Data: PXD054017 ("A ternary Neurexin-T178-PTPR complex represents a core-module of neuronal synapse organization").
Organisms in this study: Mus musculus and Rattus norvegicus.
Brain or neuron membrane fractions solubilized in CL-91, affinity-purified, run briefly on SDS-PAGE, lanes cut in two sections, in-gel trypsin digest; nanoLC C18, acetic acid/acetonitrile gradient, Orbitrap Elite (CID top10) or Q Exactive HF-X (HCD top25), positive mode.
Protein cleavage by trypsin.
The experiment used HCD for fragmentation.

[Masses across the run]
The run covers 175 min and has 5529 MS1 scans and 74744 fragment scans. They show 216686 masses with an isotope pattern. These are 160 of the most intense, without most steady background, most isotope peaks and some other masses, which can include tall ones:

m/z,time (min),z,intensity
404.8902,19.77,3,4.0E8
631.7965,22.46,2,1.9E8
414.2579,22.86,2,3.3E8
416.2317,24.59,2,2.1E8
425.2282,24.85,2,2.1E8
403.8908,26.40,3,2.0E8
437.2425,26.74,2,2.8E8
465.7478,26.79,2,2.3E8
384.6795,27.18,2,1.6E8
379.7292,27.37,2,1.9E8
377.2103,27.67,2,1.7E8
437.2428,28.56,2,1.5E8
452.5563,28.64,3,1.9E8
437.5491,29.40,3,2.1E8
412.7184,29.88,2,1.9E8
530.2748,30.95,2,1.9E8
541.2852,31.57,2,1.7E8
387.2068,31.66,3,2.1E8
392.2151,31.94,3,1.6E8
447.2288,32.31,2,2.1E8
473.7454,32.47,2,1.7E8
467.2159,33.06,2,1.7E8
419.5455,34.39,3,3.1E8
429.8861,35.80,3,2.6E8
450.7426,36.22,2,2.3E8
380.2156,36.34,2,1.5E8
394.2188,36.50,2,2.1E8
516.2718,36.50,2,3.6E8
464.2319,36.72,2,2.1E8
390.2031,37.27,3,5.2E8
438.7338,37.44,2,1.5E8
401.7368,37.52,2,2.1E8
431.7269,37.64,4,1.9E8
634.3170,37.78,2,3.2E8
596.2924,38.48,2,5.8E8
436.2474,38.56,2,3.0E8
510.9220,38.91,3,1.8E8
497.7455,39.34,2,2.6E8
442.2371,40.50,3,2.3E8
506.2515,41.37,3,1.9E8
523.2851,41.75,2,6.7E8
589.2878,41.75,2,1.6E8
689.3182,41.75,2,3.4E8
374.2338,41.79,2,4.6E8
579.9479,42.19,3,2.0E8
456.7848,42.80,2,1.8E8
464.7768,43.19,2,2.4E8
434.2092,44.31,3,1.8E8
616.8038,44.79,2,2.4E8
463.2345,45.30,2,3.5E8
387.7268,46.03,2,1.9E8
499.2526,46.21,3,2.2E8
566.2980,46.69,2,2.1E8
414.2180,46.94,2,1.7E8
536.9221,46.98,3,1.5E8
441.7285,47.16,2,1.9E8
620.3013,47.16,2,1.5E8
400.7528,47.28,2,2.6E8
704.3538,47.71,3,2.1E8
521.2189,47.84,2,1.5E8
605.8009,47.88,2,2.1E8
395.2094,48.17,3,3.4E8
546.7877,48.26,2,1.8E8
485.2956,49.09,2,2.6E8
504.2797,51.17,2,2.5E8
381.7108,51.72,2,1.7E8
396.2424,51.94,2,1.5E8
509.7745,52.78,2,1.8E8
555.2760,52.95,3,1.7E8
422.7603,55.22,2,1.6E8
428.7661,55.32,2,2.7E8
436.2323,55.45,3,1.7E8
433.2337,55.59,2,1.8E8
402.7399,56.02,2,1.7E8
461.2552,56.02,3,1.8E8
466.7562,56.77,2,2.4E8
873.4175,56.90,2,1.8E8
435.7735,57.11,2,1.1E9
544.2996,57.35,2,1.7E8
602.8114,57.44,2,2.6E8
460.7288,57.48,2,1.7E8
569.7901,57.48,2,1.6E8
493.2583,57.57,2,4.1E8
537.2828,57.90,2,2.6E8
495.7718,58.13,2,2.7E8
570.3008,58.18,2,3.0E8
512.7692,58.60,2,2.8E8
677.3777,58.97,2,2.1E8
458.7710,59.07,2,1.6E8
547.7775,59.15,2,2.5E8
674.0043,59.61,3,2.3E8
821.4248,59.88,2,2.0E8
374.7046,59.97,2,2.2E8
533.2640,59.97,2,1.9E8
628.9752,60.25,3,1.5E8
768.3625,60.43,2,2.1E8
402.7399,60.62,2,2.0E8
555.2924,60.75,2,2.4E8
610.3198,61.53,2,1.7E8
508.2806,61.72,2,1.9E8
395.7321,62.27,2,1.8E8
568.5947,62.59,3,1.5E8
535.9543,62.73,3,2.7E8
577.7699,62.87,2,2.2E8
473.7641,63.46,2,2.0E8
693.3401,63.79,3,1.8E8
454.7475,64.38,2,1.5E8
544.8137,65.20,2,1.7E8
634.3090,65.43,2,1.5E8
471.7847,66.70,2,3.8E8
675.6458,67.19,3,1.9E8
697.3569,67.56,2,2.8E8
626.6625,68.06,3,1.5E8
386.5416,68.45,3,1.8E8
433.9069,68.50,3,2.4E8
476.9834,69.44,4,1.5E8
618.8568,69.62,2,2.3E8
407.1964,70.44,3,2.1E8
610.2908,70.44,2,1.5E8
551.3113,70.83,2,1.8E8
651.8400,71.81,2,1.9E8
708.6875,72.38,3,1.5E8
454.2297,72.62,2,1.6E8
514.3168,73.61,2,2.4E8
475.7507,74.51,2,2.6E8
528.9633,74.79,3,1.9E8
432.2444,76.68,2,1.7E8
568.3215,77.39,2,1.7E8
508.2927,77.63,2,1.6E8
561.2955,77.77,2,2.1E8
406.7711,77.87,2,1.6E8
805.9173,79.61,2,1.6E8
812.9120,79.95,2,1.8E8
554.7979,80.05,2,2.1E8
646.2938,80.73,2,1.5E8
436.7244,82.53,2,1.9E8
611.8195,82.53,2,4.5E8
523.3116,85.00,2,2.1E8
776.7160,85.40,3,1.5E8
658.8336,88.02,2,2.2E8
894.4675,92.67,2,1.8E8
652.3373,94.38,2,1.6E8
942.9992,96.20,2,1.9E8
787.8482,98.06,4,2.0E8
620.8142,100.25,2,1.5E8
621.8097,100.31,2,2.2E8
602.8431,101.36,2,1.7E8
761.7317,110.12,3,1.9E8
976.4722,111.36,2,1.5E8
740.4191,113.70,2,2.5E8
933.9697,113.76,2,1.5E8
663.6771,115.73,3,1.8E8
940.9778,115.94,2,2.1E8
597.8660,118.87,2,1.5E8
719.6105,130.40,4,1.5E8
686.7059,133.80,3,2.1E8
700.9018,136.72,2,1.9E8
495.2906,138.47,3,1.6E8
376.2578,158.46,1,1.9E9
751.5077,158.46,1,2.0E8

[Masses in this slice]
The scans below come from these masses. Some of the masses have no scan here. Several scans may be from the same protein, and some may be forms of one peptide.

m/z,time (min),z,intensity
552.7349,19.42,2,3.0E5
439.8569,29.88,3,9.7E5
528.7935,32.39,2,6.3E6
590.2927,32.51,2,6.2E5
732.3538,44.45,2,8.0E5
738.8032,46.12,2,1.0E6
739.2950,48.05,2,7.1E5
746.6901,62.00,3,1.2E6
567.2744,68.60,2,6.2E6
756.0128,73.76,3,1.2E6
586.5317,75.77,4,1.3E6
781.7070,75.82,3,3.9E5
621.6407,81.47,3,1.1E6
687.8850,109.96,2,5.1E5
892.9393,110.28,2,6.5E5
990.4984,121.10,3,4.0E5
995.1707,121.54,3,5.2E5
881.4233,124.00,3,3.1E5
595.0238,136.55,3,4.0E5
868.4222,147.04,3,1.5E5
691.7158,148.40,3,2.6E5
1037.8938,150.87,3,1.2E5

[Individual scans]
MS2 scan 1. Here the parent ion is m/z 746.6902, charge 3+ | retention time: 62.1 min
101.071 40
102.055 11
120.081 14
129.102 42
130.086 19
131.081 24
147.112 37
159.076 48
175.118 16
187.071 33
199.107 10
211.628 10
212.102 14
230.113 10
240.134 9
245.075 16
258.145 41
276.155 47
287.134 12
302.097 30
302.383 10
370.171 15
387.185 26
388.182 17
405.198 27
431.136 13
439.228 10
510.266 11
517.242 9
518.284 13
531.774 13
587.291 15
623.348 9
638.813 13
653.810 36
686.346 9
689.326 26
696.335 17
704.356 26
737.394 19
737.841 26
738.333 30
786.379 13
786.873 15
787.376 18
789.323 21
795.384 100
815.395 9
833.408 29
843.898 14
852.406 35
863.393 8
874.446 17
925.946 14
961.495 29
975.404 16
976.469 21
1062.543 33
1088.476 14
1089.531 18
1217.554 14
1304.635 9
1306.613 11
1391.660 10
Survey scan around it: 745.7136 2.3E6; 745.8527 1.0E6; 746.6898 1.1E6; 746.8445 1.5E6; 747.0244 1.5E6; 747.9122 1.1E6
Best match: SAQTFNPTSSQNTHNLATYR (99%)
Protein: Isoform 3 of Glutamate receptor 4 (Gria4, P19493-3, Rattus norvegicus)
Identified fragments: y14++ at 795.384, b2 at 159.076, imm Q at 101.071, y15++ at 852.406, a2 at 131.081, y17++ at 976.469, y6 at 737.394, y9 at 1089.531, y14-NH3++ isotope at 787.376, y12++ at 696.335, y7 at 874.446, b4 at 388.182, y1 at 175.118, b4-H2O at 370.171, y14-NH3++ at 786.873, internal NP at 212.102, imm F at 120.081, y16++ at 925.946, y15-NH3++ at 843.898, y14-H2O++ at 786.379, b3 at 287.134, y4 at 510.266, y12 at 1391.660, internal QT at 230.113, internal PT at 199.107, y3 at 439.228, y11 at 1304.635, y5 at 623.348, b5-H2O at 517.242
Another precursor seems to contribute: DADETKEWIEEK/2 at m/z 746.84, with y1 at 147.112, b2 at 187.071, y2 at 276.155, b3 at 302.097, y3 at 405.198, b4 at 431.136, y4 at 518.284, y5 at 704.356, b7 at 789.323, y6 at 833.408, y7 at 961.495, b8 at 975.404, y8 at 1062.543, b9 at 1088.476, y10 at 1306.613

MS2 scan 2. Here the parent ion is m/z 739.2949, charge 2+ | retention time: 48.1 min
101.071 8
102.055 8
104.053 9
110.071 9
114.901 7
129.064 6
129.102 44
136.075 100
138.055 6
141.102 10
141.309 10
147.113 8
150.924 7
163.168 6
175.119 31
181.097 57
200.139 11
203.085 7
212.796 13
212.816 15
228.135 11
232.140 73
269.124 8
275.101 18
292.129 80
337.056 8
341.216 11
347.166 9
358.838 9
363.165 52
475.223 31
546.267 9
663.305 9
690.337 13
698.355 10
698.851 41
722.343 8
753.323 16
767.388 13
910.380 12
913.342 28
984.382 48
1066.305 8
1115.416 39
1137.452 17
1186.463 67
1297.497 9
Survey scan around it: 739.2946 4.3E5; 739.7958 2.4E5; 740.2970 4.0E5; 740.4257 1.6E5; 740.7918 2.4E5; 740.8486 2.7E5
Best match: YQAMAC(+57.02)YDQN(+0.98)GR (99%)
Protein: Thrombospondin type-1 domain-containing protein 7A (Thsd7a, Q69ZU6)
Identified fragments: imm Y at 136.075, b2 at 292.129, y2 at 232.140, y10 at 1186.463, b3 at 363.165, y8 at 984.382, y9 at 1115.416, y1 at 175.119, y4 at 475.223, y7 at 913.342, b2-NH3 at 275.101, y6 at 753.323, y11-NH3 at 1297.497, imm M at 104.053, y3 at 347.166, imm Q at 101.071, internal AM at 203.085

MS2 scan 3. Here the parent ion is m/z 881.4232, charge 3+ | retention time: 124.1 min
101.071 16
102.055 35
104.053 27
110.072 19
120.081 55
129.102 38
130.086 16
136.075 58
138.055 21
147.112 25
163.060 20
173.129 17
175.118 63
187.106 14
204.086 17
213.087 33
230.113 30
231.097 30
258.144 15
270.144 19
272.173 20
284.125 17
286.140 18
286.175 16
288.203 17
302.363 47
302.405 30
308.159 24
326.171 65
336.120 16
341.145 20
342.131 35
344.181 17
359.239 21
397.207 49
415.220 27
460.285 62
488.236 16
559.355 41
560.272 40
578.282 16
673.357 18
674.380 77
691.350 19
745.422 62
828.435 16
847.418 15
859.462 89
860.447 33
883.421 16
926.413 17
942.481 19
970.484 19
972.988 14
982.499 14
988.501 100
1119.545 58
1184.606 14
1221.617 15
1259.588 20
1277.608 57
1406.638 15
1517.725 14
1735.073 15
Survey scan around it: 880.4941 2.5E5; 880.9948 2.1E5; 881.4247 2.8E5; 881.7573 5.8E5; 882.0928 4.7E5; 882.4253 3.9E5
Best match: ETLAYLSSLEEEGTMENADVTALR (99%)
Protein: Huntingtin-interacting protein 1 (Hip1, Q8VD75)
Identified fragments: y9 at 988.501, y8 at 859.462, y6 at 674.380, b3-H2O at 326.171, y1 at 175.118, y7 at 745.422, y4 at 460.285, imm Y at 136.075, y10 at 1119.545, y12 at 1277.608, b4-H2O at 397.207, y5 at 559.355, y10++ at 560.272, a1 at 102.055, b2-H2O at 213.087, b2 at 231.097, imm M at 104.053, b4 at 415.220, y3 at 359.239, y12-H2O at 1259.588, y9-H2O at 970.484, internal ADV at 286.140, b6-H2O at 673.357, b3 at 344.181, y2 at 288.203, b5 at 578.282, internal TLA at 286.175, b8-H2O at 847.418, y13 at 1406.638

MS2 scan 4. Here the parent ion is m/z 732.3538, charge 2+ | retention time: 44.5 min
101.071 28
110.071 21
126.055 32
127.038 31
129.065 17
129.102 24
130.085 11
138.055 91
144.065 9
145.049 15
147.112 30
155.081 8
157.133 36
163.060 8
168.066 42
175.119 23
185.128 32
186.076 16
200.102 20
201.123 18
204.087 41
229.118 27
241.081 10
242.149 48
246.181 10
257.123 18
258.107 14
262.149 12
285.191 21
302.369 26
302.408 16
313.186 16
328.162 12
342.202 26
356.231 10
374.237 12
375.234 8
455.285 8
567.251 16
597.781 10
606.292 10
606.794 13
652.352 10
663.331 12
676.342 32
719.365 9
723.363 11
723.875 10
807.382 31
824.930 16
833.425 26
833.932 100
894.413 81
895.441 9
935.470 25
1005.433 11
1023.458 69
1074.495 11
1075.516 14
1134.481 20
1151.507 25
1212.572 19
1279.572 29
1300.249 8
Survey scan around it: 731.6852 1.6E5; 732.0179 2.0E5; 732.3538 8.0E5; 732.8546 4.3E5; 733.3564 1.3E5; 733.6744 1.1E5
Best match: LAGAQESMC(+71.04)QQVK (75%)
Protein: Huntingtin-interacting protein 1 (Hip1, Q8VD75), if the peptide is right
Identified fragments: y7 at 894.413, y8 at 1023.458, b3 at 242.149, a2 at 157.133, b2 at 185.128, y5 at 676.342, y6 at 807.382, y1 at 147.112, y11 at 1279.572, imm Q at 101.071, y9 at 1151.507, y1-H2O at 129.102, a4 at 285.191, y9-NH3 at 1134.481, internal AGA at 200.102, internal GAQ at 257.123, y9-H2O++ at 567.251, b4 at 313.186, internal AGAQ at 328.162, y3 at 374.237, y1-NH3 at 130.085, y3-H2O at 356.231, y2 at 246.181

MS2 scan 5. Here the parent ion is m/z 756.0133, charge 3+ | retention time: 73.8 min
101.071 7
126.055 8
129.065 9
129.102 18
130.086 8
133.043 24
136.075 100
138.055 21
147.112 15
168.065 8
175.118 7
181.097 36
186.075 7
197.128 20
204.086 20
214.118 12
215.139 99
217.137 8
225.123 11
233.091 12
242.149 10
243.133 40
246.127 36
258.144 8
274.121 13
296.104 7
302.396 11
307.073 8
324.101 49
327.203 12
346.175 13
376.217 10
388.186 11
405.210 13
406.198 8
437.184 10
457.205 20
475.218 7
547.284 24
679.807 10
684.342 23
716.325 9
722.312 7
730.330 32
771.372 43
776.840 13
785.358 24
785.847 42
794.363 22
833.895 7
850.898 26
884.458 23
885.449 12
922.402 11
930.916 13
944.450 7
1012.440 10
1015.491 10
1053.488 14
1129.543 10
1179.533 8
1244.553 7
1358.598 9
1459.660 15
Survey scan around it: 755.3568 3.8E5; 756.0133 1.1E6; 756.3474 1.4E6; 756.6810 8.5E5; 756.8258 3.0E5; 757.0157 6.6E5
Best match: EIYC(+57.02)IQTNDNMLSHGNTQK (99%)
Protein: Thrombospondin type-1 domain-containing protein 7A (Thsd7a, Q69ZU6)
Identified fragments: imm Y at 136.075, a2 at 215.139, internal YC(+57.02) at 324.101, y7 at 771.372, y14-NH3++ at 785.847, b2 at 243.133, internal C(+57.02)I-CO at 246.127, y13++ at 730.330, y15++ at 850.898, y5 at 547.284, y14-H2O++ at 785.358, imm C(cam) at 133.043, y6 at 684.342, y8 at 884.458, y14++ at 794.363, y1-H2O at 129.102, y1 at 147.112, y13 at 1459.660, y16++ at 930.916, internal C(+57.02)I at 274.121, y8 isotope at 885.449, b2-H2O at 225.123, y16-NH3++ at 922.402, b3-H2O at 388.186, y9 at 1015.491, y17++ at 1012.440, y10 at 1129.543, internal IQ at 242.149, y3 at 376.217, y12++ at 679.807, internal IYC(+57.02) at 437.184, y12 at 1358.598, b3 at 406.198, y1-NH3 at 130.086, y2-NH3 at 258.144, imm Q at 101.071, y11 at 1244.553, internal YC(+57.02)-CO at 296.104

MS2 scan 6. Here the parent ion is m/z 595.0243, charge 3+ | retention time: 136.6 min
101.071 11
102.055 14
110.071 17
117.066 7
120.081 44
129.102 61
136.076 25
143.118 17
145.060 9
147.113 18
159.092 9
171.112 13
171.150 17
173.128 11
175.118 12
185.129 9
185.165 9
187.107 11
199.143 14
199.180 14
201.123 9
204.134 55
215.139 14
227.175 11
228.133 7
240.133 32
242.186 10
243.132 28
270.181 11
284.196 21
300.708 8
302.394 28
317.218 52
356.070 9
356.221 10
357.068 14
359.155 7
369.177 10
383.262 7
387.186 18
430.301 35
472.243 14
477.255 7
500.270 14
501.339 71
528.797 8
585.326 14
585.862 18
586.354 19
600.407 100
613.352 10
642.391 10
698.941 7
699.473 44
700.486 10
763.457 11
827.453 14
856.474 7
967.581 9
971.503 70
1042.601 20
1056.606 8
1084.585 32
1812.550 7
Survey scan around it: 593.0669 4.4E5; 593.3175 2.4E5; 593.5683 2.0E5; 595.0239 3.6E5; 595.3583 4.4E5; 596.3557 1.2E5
Best match: GSIEILKDDIVVAILGK (99%)
Protein: Voltage-gated inwardly rectifying potassium channel KCNH7 (Kcnh7, Q9ER47)
Identified fragments: y6 at 600.407, y5 at 501.339, b9 at 971.503, y1-H2O at 129.102, y2 at 204.134, y3 at 317.218, y7 at 699.473, y4 at 430.301, b3-H2O at 240.133, b10 at 1084.585, internal IE at 243.132, internal VAI at 284.196, y10 at 1042.601, y11++ isotope at 586.354, y1 at 147.113, y11++ at 585.862, b4 at 387.186, internal VA-CO at 143.118, internal VV-CO at 171.150, internal IL-CO at 199.180, internal IE-CO at 215.139, b5 at 500.270, internal VV at 199.143, internal LKDD at 472.243, imm E at 102.055, internal VA at 171.112, y14++ at 763.457, y2-NH3 at 187.107, internal IL at 227.175, internal VVA at 270.181, internal SI-CO at 173.128, y12++ at 642.391, b6 at 613.352, internal LK at 242.186, b4-H2O at 369.177, internal IEI at 356.221, y7 isotope at 700.486, b2 at 145.060, internal AI at 185.129, internal SI at 201.123, y6++ at 300.708, y13++ at 698.941, internal IVVA at 383.262, internal KDD at 359.155, b8 at 856.474, b9-H2O++ at 477.255, a2 at 117.066

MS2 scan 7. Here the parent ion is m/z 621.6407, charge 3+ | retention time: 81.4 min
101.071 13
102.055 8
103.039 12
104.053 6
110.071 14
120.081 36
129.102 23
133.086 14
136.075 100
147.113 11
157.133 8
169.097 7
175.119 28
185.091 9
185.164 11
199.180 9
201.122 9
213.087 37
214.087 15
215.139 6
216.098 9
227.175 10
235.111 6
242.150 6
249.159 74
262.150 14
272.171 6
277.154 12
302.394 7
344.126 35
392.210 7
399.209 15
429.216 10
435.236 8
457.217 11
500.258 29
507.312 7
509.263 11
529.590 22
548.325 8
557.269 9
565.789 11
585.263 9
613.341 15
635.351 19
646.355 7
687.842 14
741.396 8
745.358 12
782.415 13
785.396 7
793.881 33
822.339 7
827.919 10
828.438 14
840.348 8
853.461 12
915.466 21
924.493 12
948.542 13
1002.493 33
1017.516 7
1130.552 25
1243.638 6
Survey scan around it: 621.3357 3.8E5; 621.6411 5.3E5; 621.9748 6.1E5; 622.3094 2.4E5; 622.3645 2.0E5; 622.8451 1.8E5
Best match: LYPDMLQSSSQLTHSR (99%)
Protein: Voltage-gated inwardly rectifying potassium channel KCNH7 (Kcnh7, Q9ER47)
Identified fragments: imm Y at 136.075, a2 at 249.159, internal PD at 213.087, internal PDM at 344.126, y14++ at 793.881, y9 at 1002.493, y4 at 500.258, y1 at 175.119, y10 at 1130.552, y14+++ at 529.590, y8 at 915.466, y3 at 399.209, y5 at 613.341, y7 at 828.438, y12++ at 687.842, y2 at 262.150, imm H at 110.071, imm Q at 101.071, b2 at 277.154, y13++ at 745.358, internal PDML at 457.217, y10-NH3++ at 557.269, internal PDMLQ at 585.263, internal QS at 216.098, internal PD-CO at 185.091, y6 at 741.396, internal LT at 215.139, internal LQ at 242.150, y11 at 1243.638, imm M at 104.053

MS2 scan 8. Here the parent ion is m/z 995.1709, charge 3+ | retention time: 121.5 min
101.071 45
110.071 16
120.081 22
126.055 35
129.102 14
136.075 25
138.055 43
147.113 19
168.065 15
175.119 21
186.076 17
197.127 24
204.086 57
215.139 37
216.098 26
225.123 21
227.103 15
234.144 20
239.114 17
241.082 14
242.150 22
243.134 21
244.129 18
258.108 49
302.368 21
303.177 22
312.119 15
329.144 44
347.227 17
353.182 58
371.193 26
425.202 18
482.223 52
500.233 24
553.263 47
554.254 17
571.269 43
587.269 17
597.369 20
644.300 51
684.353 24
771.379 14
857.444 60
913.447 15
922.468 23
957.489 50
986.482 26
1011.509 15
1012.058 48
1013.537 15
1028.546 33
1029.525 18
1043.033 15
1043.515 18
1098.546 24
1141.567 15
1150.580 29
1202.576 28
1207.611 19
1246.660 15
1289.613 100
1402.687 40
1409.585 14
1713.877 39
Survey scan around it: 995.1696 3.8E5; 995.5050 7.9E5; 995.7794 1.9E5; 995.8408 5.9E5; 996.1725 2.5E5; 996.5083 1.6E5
Best match: EIQEALSQLEEPTLISC(+71.04)AGSTDHLLSK (90%)
Protein: Huntingtin-interacting protein 1 (Hip1, Q8VD75)
Identified fragments: y12 at 1289.613, y16++ at 857.444, b3-H2O at 353.182, b4-H2O at 482.223, y9 at 957.489, internal QE at 258.108, b5-H2O at 553.263, imm Q at 101.071, internal QEA at 329.144, b5 at 571.269, y13 at 1402.687, y16 at 1713.877, a2 at 215.139, y10 at 1028.546, y21++ at 1150.580, y11 at 1202.576, y18++ at 986.482, b3 at 371.193, internal SQ at 216.098, b4 at 500.233, b6 at 684.353, y20-NH3++ at 1098.546, internal IQ at 242.150, b2-H2O at 225.123, b2 at 243.134, y5 at 597.369, y2 at 234.144, y1 at 147.113, y3 at 347.227, imm H at 110.071, b10 at 1141.567, y17-NH3++ at 913.447, y19++ at 1043.033, internal EP at 227.103, y10-NH3 at 1011.509, b7 at 771.379, y1-H2O at 129.102

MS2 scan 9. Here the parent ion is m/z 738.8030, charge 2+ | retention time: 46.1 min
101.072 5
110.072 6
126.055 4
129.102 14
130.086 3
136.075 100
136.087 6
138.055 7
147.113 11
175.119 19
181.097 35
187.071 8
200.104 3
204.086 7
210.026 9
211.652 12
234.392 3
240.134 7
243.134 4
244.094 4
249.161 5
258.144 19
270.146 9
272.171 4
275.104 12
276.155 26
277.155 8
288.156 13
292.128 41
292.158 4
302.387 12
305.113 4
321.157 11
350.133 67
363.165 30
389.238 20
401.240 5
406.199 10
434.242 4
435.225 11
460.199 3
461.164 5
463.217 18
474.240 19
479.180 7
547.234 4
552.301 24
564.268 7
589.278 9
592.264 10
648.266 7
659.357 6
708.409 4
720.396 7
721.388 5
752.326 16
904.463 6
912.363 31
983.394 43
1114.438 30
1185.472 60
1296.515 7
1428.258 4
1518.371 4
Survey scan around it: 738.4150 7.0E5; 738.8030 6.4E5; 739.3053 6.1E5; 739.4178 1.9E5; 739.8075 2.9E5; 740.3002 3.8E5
Compared with scan 2, the neutral mass is about 0.98 Da lighter. The peaks in common include scan 2's b2, b3 and y1. Shifted by that mass: that scan's y4 to 474.240, y6 to 752.326, y7 to 912.363, y8 to 983.394, y9 to 1114.438.
Best match: YQAMAC(+57.02)YDQNGR (99%)
Protein: Thrombospondin type-1 domain-containing protein 7A (Thsd7a, Q69ZU6)
Identified fragments: imm Y at 136.075, y10 at 1185.472, y8 at 983.394, b2 at 292.128, y7 at 912.363, b3 at 363.165, y9 at 1114.438, y4 at 474.240, y1 at 175.119, y6 at 752.326, b2-NH3 at 275.104, y11-NH3 at 1296.515, y11-H2O++ at 648.266, imm Q at 101.072, b5-H2O at 547.234, internal DQ at 244.094, internal QA at 200.104

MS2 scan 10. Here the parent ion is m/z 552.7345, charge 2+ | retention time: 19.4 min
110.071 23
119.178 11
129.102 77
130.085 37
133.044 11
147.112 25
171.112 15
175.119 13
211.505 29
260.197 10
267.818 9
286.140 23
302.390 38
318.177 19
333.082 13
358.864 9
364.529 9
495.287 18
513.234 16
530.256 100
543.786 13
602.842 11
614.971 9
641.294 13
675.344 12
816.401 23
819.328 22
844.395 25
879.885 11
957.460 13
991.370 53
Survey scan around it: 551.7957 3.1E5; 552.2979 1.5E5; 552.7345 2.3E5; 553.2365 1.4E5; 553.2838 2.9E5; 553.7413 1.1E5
Best match: LGDC(+57.02)EPDNGK (95%)
Protein: Thrombospondin type-1 domain-containing protein 7A (Thsd7a, Q69ZU6)
Identified fragments: y5 at 530.256, y1-H2O at 129.102, y9 at 991.370, y1-NH3 at 130.085, y1 at 147.112, b3 at 286.140, y7 at 819.328, y3 at 318.177, y5-NH3 at 513.234, b2 at 171.112, y6-H2O at 641.294, internal GDC(+57.02) at 333.082, imm C(cam) at 133.044

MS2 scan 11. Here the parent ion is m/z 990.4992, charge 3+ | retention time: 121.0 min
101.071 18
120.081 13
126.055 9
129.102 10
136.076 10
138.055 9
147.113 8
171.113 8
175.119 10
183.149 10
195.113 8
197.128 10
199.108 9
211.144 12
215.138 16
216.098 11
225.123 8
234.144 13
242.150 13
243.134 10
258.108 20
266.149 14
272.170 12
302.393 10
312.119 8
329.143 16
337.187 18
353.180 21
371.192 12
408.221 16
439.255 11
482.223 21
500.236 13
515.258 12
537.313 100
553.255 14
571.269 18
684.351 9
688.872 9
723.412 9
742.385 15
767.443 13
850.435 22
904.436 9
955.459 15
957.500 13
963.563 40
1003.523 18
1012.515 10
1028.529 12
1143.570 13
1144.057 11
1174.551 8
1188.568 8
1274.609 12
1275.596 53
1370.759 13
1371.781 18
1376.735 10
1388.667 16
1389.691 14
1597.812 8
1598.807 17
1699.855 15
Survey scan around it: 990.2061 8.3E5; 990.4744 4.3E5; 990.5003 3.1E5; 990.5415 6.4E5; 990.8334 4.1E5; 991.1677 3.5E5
Relative to scan 8, this peptide measures about 14.02 Da lighter. Recurring here: scan 8's b3, b4, b5, b6, y1, y2, y9 and y10. Moved by the same mass, divided by the ion's charge: that scan's y11 to 1188.568, y12 to 1275.596, y13 to 1388.667, y16 to 1699.855, y16++ to 850.435.
Best match: EIQEALSQLEEPTLISC(+57.02)AGSTDHLLSK (99%)
Protein: Huntingtin-interacting protein 1 (Hip1, Q8VD75)
Identified fragments: y12 at 1275.596, y16++ at 850.435, b3-H2O at 353.180, b4-H2O at 482.223, imm Q at 101.071, b5 at 571.269, a2 at 215.138, internal QEA at 329.143, y13 at 1388.667, y14-H2O++ at 742.385, y16 at 1699.855, b5-H2O at 553.255, y13 isotope at 1389.691, y9 at 957.500, y21++ at 1143.570, y2 at 234.144, b4 at 500.236, y10 at 1028.529, b3 at 371.192, internal AGS at 216.098, y21++ isotope at 1144.057, y1-H2O at 129.102, b9 at 1012.515, b2 at 243.134, b6 at 684.351, b2-H2O at 225.123, y11 at 1188.568, y1 at 147.113
Another precursor seems to contribute: KPAAGLSAAPVPPAAAPLLDFSSDSVPPAPR/3 at m/z 989.87, with y1 at 175.119, y2 at 272.170, y5 at 537.313, y7 at 723.412, b9 at 767.443, b11 at 963.563, y12 at 1274.609, b16 at 1370.759, y15 at 1597.812

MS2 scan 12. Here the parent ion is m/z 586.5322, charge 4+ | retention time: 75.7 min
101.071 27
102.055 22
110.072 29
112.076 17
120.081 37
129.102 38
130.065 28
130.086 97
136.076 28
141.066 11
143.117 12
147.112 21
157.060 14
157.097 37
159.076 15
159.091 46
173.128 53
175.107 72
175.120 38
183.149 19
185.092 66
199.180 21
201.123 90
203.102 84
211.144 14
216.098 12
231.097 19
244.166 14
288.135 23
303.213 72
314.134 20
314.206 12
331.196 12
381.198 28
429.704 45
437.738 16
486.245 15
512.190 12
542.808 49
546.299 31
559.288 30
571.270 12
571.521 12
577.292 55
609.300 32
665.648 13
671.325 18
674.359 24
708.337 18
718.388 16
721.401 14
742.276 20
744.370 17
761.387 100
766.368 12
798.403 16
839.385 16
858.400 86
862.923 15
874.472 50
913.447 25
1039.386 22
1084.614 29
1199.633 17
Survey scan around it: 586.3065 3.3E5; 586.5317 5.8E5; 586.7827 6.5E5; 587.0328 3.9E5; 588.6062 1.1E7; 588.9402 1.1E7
Best match: TTEWTEC(+57.02)HVDPLLSQQDKR (99%)
Protein: Thrombospondin type-1 domain-containing protein 7A (Thsd7a, Q69ZU6)
Identified fragments: y6 at 761.387, internal LS at 201.123, b2 at 203.102, a2 at 175.107, y2 at 303.213, b2-H2O at 185.092, internal LS-CO at 173.128, y7 at 874.472, y9++ at 542.808, imm W at 159.091, y1 at 175.120, y15+++ at 609.300, y4 at 546.299, y9 at 1084.614, imm H at 110.072, y6++ at 381.198, imm Q at 101.071, y15++ at 913.447, y5 at 674.359, internal WT at 288.135, imm E at 102.055, b3-H2O at 314.134, internal TE at 231.097, internal PL-CO at 183.149, y16+++ at 671.325, y6-NH3 at 744.370, y10 at 1199.633, y7++ at 437.738, y12++ at 718.388, y13++ at 798.403, y14++ at 862.923, internal PL at 211.144, internal C(+57.02)HVD at 512.190, internal SQ at 216.098, internal LLS at 314.206

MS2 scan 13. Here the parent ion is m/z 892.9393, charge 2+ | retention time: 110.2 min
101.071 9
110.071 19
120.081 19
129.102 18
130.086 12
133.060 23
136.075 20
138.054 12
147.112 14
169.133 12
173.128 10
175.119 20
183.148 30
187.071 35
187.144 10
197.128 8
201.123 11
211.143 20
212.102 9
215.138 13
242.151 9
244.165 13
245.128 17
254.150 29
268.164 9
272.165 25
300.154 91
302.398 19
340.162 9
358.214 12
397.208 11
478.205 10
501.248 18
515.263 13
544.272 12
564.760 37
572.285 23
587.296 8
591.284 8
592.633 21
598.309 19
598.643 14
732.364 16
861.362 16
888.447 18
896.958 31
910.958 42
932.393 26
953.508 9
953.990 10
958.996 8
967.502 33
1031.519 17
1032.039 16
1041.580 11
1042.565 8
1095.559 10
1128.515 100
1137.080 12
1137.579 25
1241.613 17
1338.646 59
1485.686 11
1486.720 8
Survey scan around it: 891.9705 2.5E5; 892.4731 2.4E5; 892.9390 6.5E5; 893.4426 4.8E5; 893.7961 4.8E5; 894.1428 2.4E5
Best match: no reliable match

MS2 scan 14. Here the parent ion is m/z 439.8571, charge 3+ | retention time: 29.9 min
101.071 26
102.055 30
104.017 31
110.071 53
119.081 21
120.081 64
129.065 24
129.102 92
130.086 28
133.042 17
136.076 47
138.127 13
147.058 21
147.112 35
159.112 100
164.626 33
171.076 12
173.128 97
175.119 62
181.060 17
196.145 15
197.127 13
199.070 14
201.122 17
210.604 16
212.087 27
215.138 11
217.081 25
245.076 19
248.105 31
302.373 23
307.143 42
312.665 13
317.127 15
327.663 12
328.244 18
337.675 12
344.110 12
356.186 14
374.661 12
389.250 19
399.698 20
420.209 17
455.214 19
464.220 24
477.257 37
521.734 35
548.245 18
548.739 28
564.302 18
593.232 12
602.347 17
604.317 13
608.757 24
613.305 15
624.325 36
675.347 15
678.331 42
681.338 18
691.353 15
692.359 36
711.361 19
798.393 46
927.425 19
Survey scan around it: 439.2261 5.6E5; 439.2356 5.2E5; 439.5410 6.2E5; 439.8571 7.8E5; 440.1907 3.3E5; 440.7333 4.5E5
Best match: TC(+57.02)EESSFC(+57.02)K(+14.02)R (90%)
Protein: Glucosidase II alpha subunit (Ganab, D3ZAN3, Rattus norvegicus)
Identified fragments: imm F at 120.081, y1 at 175.119, y6 at 798.393, y3 at 477.257, y4 at 624.325, imm E at 102.055, y7++ at 464.220, y9++ at 608.757, y6++ at 399.698, y5 at 711.361, y7-H2O++ at 455.214, y7 at 927.425, imm C(cam) at 133.042, y5++ at 356.186, y4++ at 312.665

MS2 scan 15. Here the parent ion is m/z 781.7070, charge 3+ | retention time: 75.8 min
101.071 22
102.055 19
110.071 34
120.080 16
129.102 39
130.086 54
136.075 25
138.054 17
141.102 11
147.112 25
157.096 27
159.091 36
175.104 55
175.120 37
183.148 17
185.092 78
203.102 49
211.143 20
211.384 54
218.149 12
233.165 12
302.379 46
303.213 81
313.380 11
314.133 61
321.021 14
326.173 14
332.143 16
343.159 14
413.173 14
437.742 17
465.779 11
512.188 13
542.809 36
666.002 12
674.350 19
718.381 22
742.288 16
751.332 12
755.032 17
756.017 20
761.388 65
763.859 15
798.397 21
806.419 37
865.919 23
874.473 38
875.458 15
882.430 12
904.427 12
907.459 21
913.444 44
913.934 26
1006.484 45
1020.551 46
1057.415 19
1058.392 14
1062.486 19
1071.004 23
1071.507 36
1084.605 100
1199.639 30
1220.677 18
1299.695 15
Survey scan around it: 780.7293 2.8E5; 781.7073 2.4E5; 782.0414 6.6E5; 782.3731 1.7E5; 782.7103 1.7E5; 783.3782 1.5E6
The same neutral mass as scan 12, at another charge and at about the same time. Shared peaks include that scan's y7, y7++, y9, y9++, y10, y12++, y13++ and y15++.
Best match: TTEWTEC(+57.02)HVDPLLSQQDKR (99%)
Protein: Thrombospondin type-1 domain-containing protein 7A (Thsd7a, Q69ZU6)
Identified fragments: y9 at 1084.605, y2 at 303.213, b2-H2O at 185.092, y6 at 761.388, b3-H2O at 314.133, a2 at 175.104, b2 at 203.102, y16++ at 1006.484, y15++ at 913.444, y7 at 874.473, y1 at 175.120, y17++ isotope at 1071.507, imm W at 159.091, y9++ at 542.809, imm H at 110.071, y10 at 1199.639, y15++ isotope at 913.934, y17++ at 1071.004, imm Q at 101.071, y12++ at 718.381, y13++ at 798.397, internal PL at 211.143, y5 at 674.350, y17-NH3++ at 1062.486, imm E at 102.055, internal PL-CO at 183.148, y7++ at 437.742, b3 at 332.143, internal DPL at 326.173, internal C(+57.02)HVD at 512.188, y15-H2O++ at 904.427
Another precursor seems to contribute: VDQSILTGESVSVTK/2 at m/z 781.92, with y1 at 147.112, b3 at 343.159, y8 at 806.419, y9 at 907.459, y10 at 1020.551, y12 at 1220.677

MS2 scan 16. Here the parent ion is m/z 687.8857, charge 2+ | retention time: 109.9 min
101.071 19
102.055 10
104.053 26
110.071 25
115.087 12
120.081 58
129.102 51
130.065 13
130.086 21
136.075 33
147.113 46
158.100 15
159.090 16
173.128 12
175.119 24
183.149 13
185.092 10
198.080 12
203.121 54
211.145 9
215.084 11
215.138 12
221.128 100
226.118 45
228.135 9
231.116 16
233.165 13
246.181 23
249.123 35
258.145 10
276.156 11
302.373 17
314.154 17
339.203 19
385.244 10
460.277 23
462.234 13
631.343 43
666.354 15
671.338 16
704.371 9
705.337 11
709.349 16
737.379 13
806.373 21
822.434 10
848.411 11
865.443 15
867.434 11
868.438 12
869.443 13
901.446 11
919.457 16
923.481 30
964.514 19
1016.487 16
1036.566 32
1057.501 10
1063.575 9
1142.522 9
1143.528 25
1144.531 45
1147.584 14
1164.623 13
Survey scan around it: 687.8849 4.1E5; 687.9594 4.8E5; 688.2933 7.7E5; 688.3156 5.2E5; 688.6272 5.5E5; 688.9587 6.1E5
Best match: IPQLTLNFSDVK (99%)
Protein: Voltage-gated inwardly rectifying potassium channel KCNH7 (Kcnh7, Q9ER47)
Identified fragments: imm F at 120.081, y1-H2O at 129.102, y1 at 147.113, y11++ at 631.343, y9 at 1036.566, y8 at 923.481, y2 at 246.181, y1-NH3 at 130.086, imm Q at 101.071, b3 at 339.203, y6 at 709.349, y10 at 1164.623, internal LNFS at 462.234, a2 at 183.149, y7 at 822.434, b2 at 211.145

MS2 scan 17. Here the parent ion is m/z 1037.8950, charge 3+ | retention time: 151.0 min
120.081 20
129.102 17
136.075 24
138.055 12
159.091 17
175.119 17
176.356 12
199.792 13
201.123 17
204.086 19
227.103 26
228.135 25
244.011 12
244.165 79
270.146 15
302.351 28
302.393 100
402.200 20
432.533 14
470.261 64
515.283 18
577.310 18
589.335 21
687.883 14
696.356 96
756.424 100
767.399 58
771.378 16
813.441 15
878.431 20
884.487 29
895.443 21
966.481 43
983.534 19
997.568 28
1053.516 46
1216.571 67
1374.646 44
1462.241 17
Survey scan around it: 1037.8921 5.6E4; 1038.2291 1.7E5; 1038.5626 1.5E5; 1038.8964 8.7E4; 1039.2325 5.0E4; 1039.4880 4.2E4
Best match: LSSIQNQLLSSLNLLLSAYSAQAPEPEPK (90%)
Protein: KN motif and ankyrin repeat domain-containing protein 4 (Kank4, Q6P9J5)
Identified fragments: y6 at 696.356, y2 at 244.165, y11 at 1216.571, y4 at 470.261, y7 at 767.399, y10 at 1053.516, y13 at 1374.646, y9 at 966.481, b8 at 884.487, b9 at 997.568, internal PE at 227.103, internal LN at 228.135, imm Y at 136.075, y8 at 895.443, internal SSLN at 402.200, y8-NH3 at 878.431, y1-H2O at 129.102, b2 at 201.123, b3-H2O at 270.146

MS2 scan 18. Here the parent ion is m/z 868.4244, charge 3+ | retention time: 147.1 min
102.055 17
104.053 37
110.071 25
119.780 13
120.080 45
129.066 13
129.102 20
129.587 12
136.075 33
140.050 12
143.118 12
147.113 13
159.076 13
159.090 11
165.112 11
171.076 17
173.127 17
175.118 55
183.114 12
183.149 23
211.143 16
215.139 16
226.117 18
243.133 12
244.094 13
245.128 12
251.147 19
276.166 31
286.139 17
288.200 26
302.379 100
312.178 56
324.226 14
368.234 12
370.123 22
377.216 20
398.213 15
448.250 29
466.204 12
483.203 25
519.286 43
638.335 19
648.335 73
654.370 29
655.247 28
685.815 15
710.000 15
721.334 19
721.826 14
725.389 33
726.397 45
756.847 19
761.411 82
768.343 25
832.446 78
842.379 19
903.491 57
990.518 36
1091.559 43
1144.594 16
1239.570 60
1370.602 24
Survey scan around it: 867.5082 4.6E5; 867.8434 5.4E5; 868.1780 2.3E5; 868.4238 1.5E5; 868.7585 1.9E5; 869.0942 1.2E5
Best match: (-17.03)-QEELGDLVDKEMAATSAAIEAATTR (99%)
Protein: Huntingtin-interacting protein 1 (Hip1, Q8VD75)
Identified fragments: y7 at 761.411, y8 at 832.446, y6 at 648.335, b11 at 1239.570, y9 at 903.491, y1 at 175.118, y11 at 1091.559, y5 at 519.286, imm M at 104.053, y10 at 990.518, y2 at 276.166, y4 at 448.250, b6 at 655.247, b4 at 483.203, b7 at 768.343, b12 at 1370.602, b3 at 370.123, y3 at 377.216, b13++ at 721.334, b14++ at 756.847, b16-NH3++ at 842.379, y5-H2O++ at 251.147, imm E at 102.055, internal LGD at 286.139, y12-H2O at 1144.594, internal EL-CO at 215.139, b12++ at 685.815, b13++ isotope at 721.826, internal SA at 159.076, internal EL at 243.133

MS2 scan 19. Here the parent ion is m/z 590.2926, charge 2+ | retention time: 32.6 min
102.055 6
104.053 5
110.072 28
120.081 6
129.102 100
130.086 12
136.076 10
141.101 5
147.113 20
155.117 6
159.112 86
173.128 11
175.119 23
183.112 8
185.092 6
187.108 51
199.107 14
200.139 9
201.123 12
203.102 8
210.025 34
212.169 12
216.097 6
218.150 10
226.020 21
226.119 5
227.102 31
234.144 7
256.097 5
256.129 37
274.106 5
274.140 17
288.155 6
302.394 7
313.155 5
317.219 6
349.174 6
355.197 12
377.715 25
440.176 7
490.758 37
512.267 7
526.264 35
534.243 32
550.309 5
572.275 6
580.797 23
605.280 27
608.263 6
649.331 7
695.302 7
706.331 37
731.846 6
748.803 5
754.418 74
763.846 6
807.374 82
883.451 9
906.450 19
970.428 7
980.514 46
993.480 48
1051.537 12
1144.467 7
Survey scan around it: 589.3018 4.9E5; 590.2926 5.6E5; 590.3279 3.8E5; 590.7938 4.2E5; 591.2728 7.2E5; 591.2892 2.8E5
Best match: SVSVTTAGQC(+71.04)R (75%)
Protein: Huntingtin-interacting protein 1 (Hip1, Q8VD75), if the peptide is right
Identified fragments: a2 at 159.112, y7 at 807.374, b2 at 187.108, y9 at 993.480, y6 at 706.331, b3-H2O at 256.129, y4 at 534.243, y5 at 605.280, y1 at 175.119, y8 at 906.450, b3 at 274.140, b4-H2O at 355.197, internal SVT at 288.155

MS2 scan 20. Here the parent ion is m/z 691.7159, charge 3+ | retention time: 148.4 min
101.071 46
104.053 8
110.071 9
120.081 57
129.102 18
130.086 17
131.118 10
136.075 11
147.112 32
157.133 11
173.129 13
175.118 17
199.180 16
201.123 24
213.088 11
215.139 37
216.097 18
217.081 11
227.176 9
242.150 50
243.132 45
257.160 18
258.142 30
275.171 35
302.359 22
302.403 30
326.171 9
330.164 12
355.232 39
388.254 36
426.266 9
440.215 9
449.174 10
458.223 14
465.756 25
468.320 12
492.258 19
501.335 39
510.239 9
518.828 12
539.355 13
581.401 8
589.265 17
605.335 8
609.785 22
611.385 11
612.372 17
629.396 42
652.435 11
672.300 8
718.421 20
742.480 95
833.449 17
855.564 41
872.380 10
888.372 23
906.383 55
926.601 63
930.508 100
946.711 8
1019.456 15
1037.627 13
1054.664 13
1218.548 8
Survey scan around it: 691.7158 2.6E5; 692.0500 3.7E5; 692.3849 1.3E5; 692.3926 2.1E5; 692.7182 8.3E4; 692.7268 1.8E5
Best match: LESQMTTDIQAILQLLQK (99%)
Protein: Voltage-gated inwardly rectifying potassium channel KCNH7 (Kcnh7, Q9ER47)
Identified fragments: y6 at 742.480, y8 at 926.601, b8 at 906.383, internal IQ at 242.150, imm Q at 101.071, b2 at 243.132, y5 at 629.396, y7 at 855.564, y4 at 501.335, internal ILQ at 355.232, a2 at 215.139, y3 at 388.254, y2 at 275.171, y1 at 147.112, y2-NH3 at 258.142, b8-H2O at 888.372, internal SQ at 216.097, y1-H2O at 129.102, y2-H2O at 257.160, b5 at 589.265, y5-NH3 at 612.372, y1-NH3 at 130.086, internal IL-CO at 199.180, b9 at 1019.456, b4 at 458.223, y9 at 1054.664, y9-NH3 at 1037.627, b3 at 330.164, internal ILQL at 468.320, internal ES at 217.081, internal MTTD at 449.174, internal IQAI at 426.266, b4-H2O at 440.215, internal IL at 227.176, b6-H2O at 672.300, imm M at 104.053

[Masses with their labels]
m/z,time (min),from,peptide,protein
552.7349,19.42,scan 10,LGDC(+57.02)EPDNGK,Thsd7a
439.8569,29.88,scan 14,TC(+57.02)EESSFC(+57.02)K(+14.02)R,Ganab
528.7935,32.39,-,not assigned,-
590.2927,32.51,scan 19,SVSVTTAGQC(+71.04)R (uncertain),"Hip1, if the peptide is right"
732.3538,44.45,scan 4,LAGAQESMC(+71.04)QQVK (uncertain),"Hip1, if the peptide is right"
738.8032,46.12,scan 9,YQAMAC(+57.02)YDQNGR,Thsd7a
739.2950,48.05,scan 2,YQAMAC(+57.02)YDQN(+0.98)GR,Thsd7a
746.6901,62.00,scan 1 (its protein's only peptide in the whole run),SAQTFNPTSSQNTHNLATYR,Gria4 (rests on one peptide)
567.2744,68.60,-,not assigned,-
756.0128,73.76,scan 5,EIYC(+57.02)IQTNDNMLSHGNTQK,Thsd7a
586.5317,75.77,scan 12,TTEWTEC(+57.02)HVDPLLSQQDKR,Thsd7a
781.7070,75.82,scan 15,TTEWTEC(+57.02)HVDPLLSQQDKR,Thsd7a
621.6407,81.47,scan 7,LYPDMLQSSSQLTHSR,Kcnh7
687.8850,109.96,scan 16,IPQLTLNFSDVK,Kcnh7
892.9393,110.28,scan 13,not assigned,-
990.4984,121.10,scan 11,EIQEALSQLEEPTLISC(+57.02)AGSTDHLLSK,Hip1
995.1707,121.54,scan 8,EIQEALSQLEEPTLISC(+71.04)AGSTDHLLSK,Hip1
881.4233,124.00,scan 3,ETLAYLSSLEEEGTMENADVTALR,Hip1
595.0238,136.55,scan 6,GSIEILKDDIVVAILGK,Kcnh7
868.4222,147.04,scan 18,(-17.03)-QEELGDLVDKEMAATSAAIEAATTR,Hip1
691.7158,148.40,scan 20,LESQMTTDIQAILQLLQK,Kcnh7
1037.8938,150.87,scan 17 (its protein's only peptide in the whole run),LSSIQNQLLSSLNLLLSAYSAQAPEPEPK,Kank4 (rests on one peptide)

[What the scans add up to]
- Scans 2, 5, 9, 10, 12 and 15: 4 peptides of Thrombospondin type-1 domain-containing protein 7A (Thsd7a, Q69ZU6). These scans cover residues 418-436, 452-470, 570-579 and 989-1000 of its 1645 residues.
- Scans 3, 8, 11 and 18: 3 peptides of Huntingtin-interacting protein 1 (Hip1, Q8VD75). These scans cover residues 626-652, 723-746 and 768-792 of its 1029 residues. Scans 4 and 19 may belong here too.
- Scans 6, 7, 16 and 20: 4 peptides of Voltage-gated inwardly rectifying potassium channel KCNH7 (Kcnh7, Q9ER47). These scans cover residues 247-262, 332-343, 788-804 and 1044-1061 of its 1195 residues.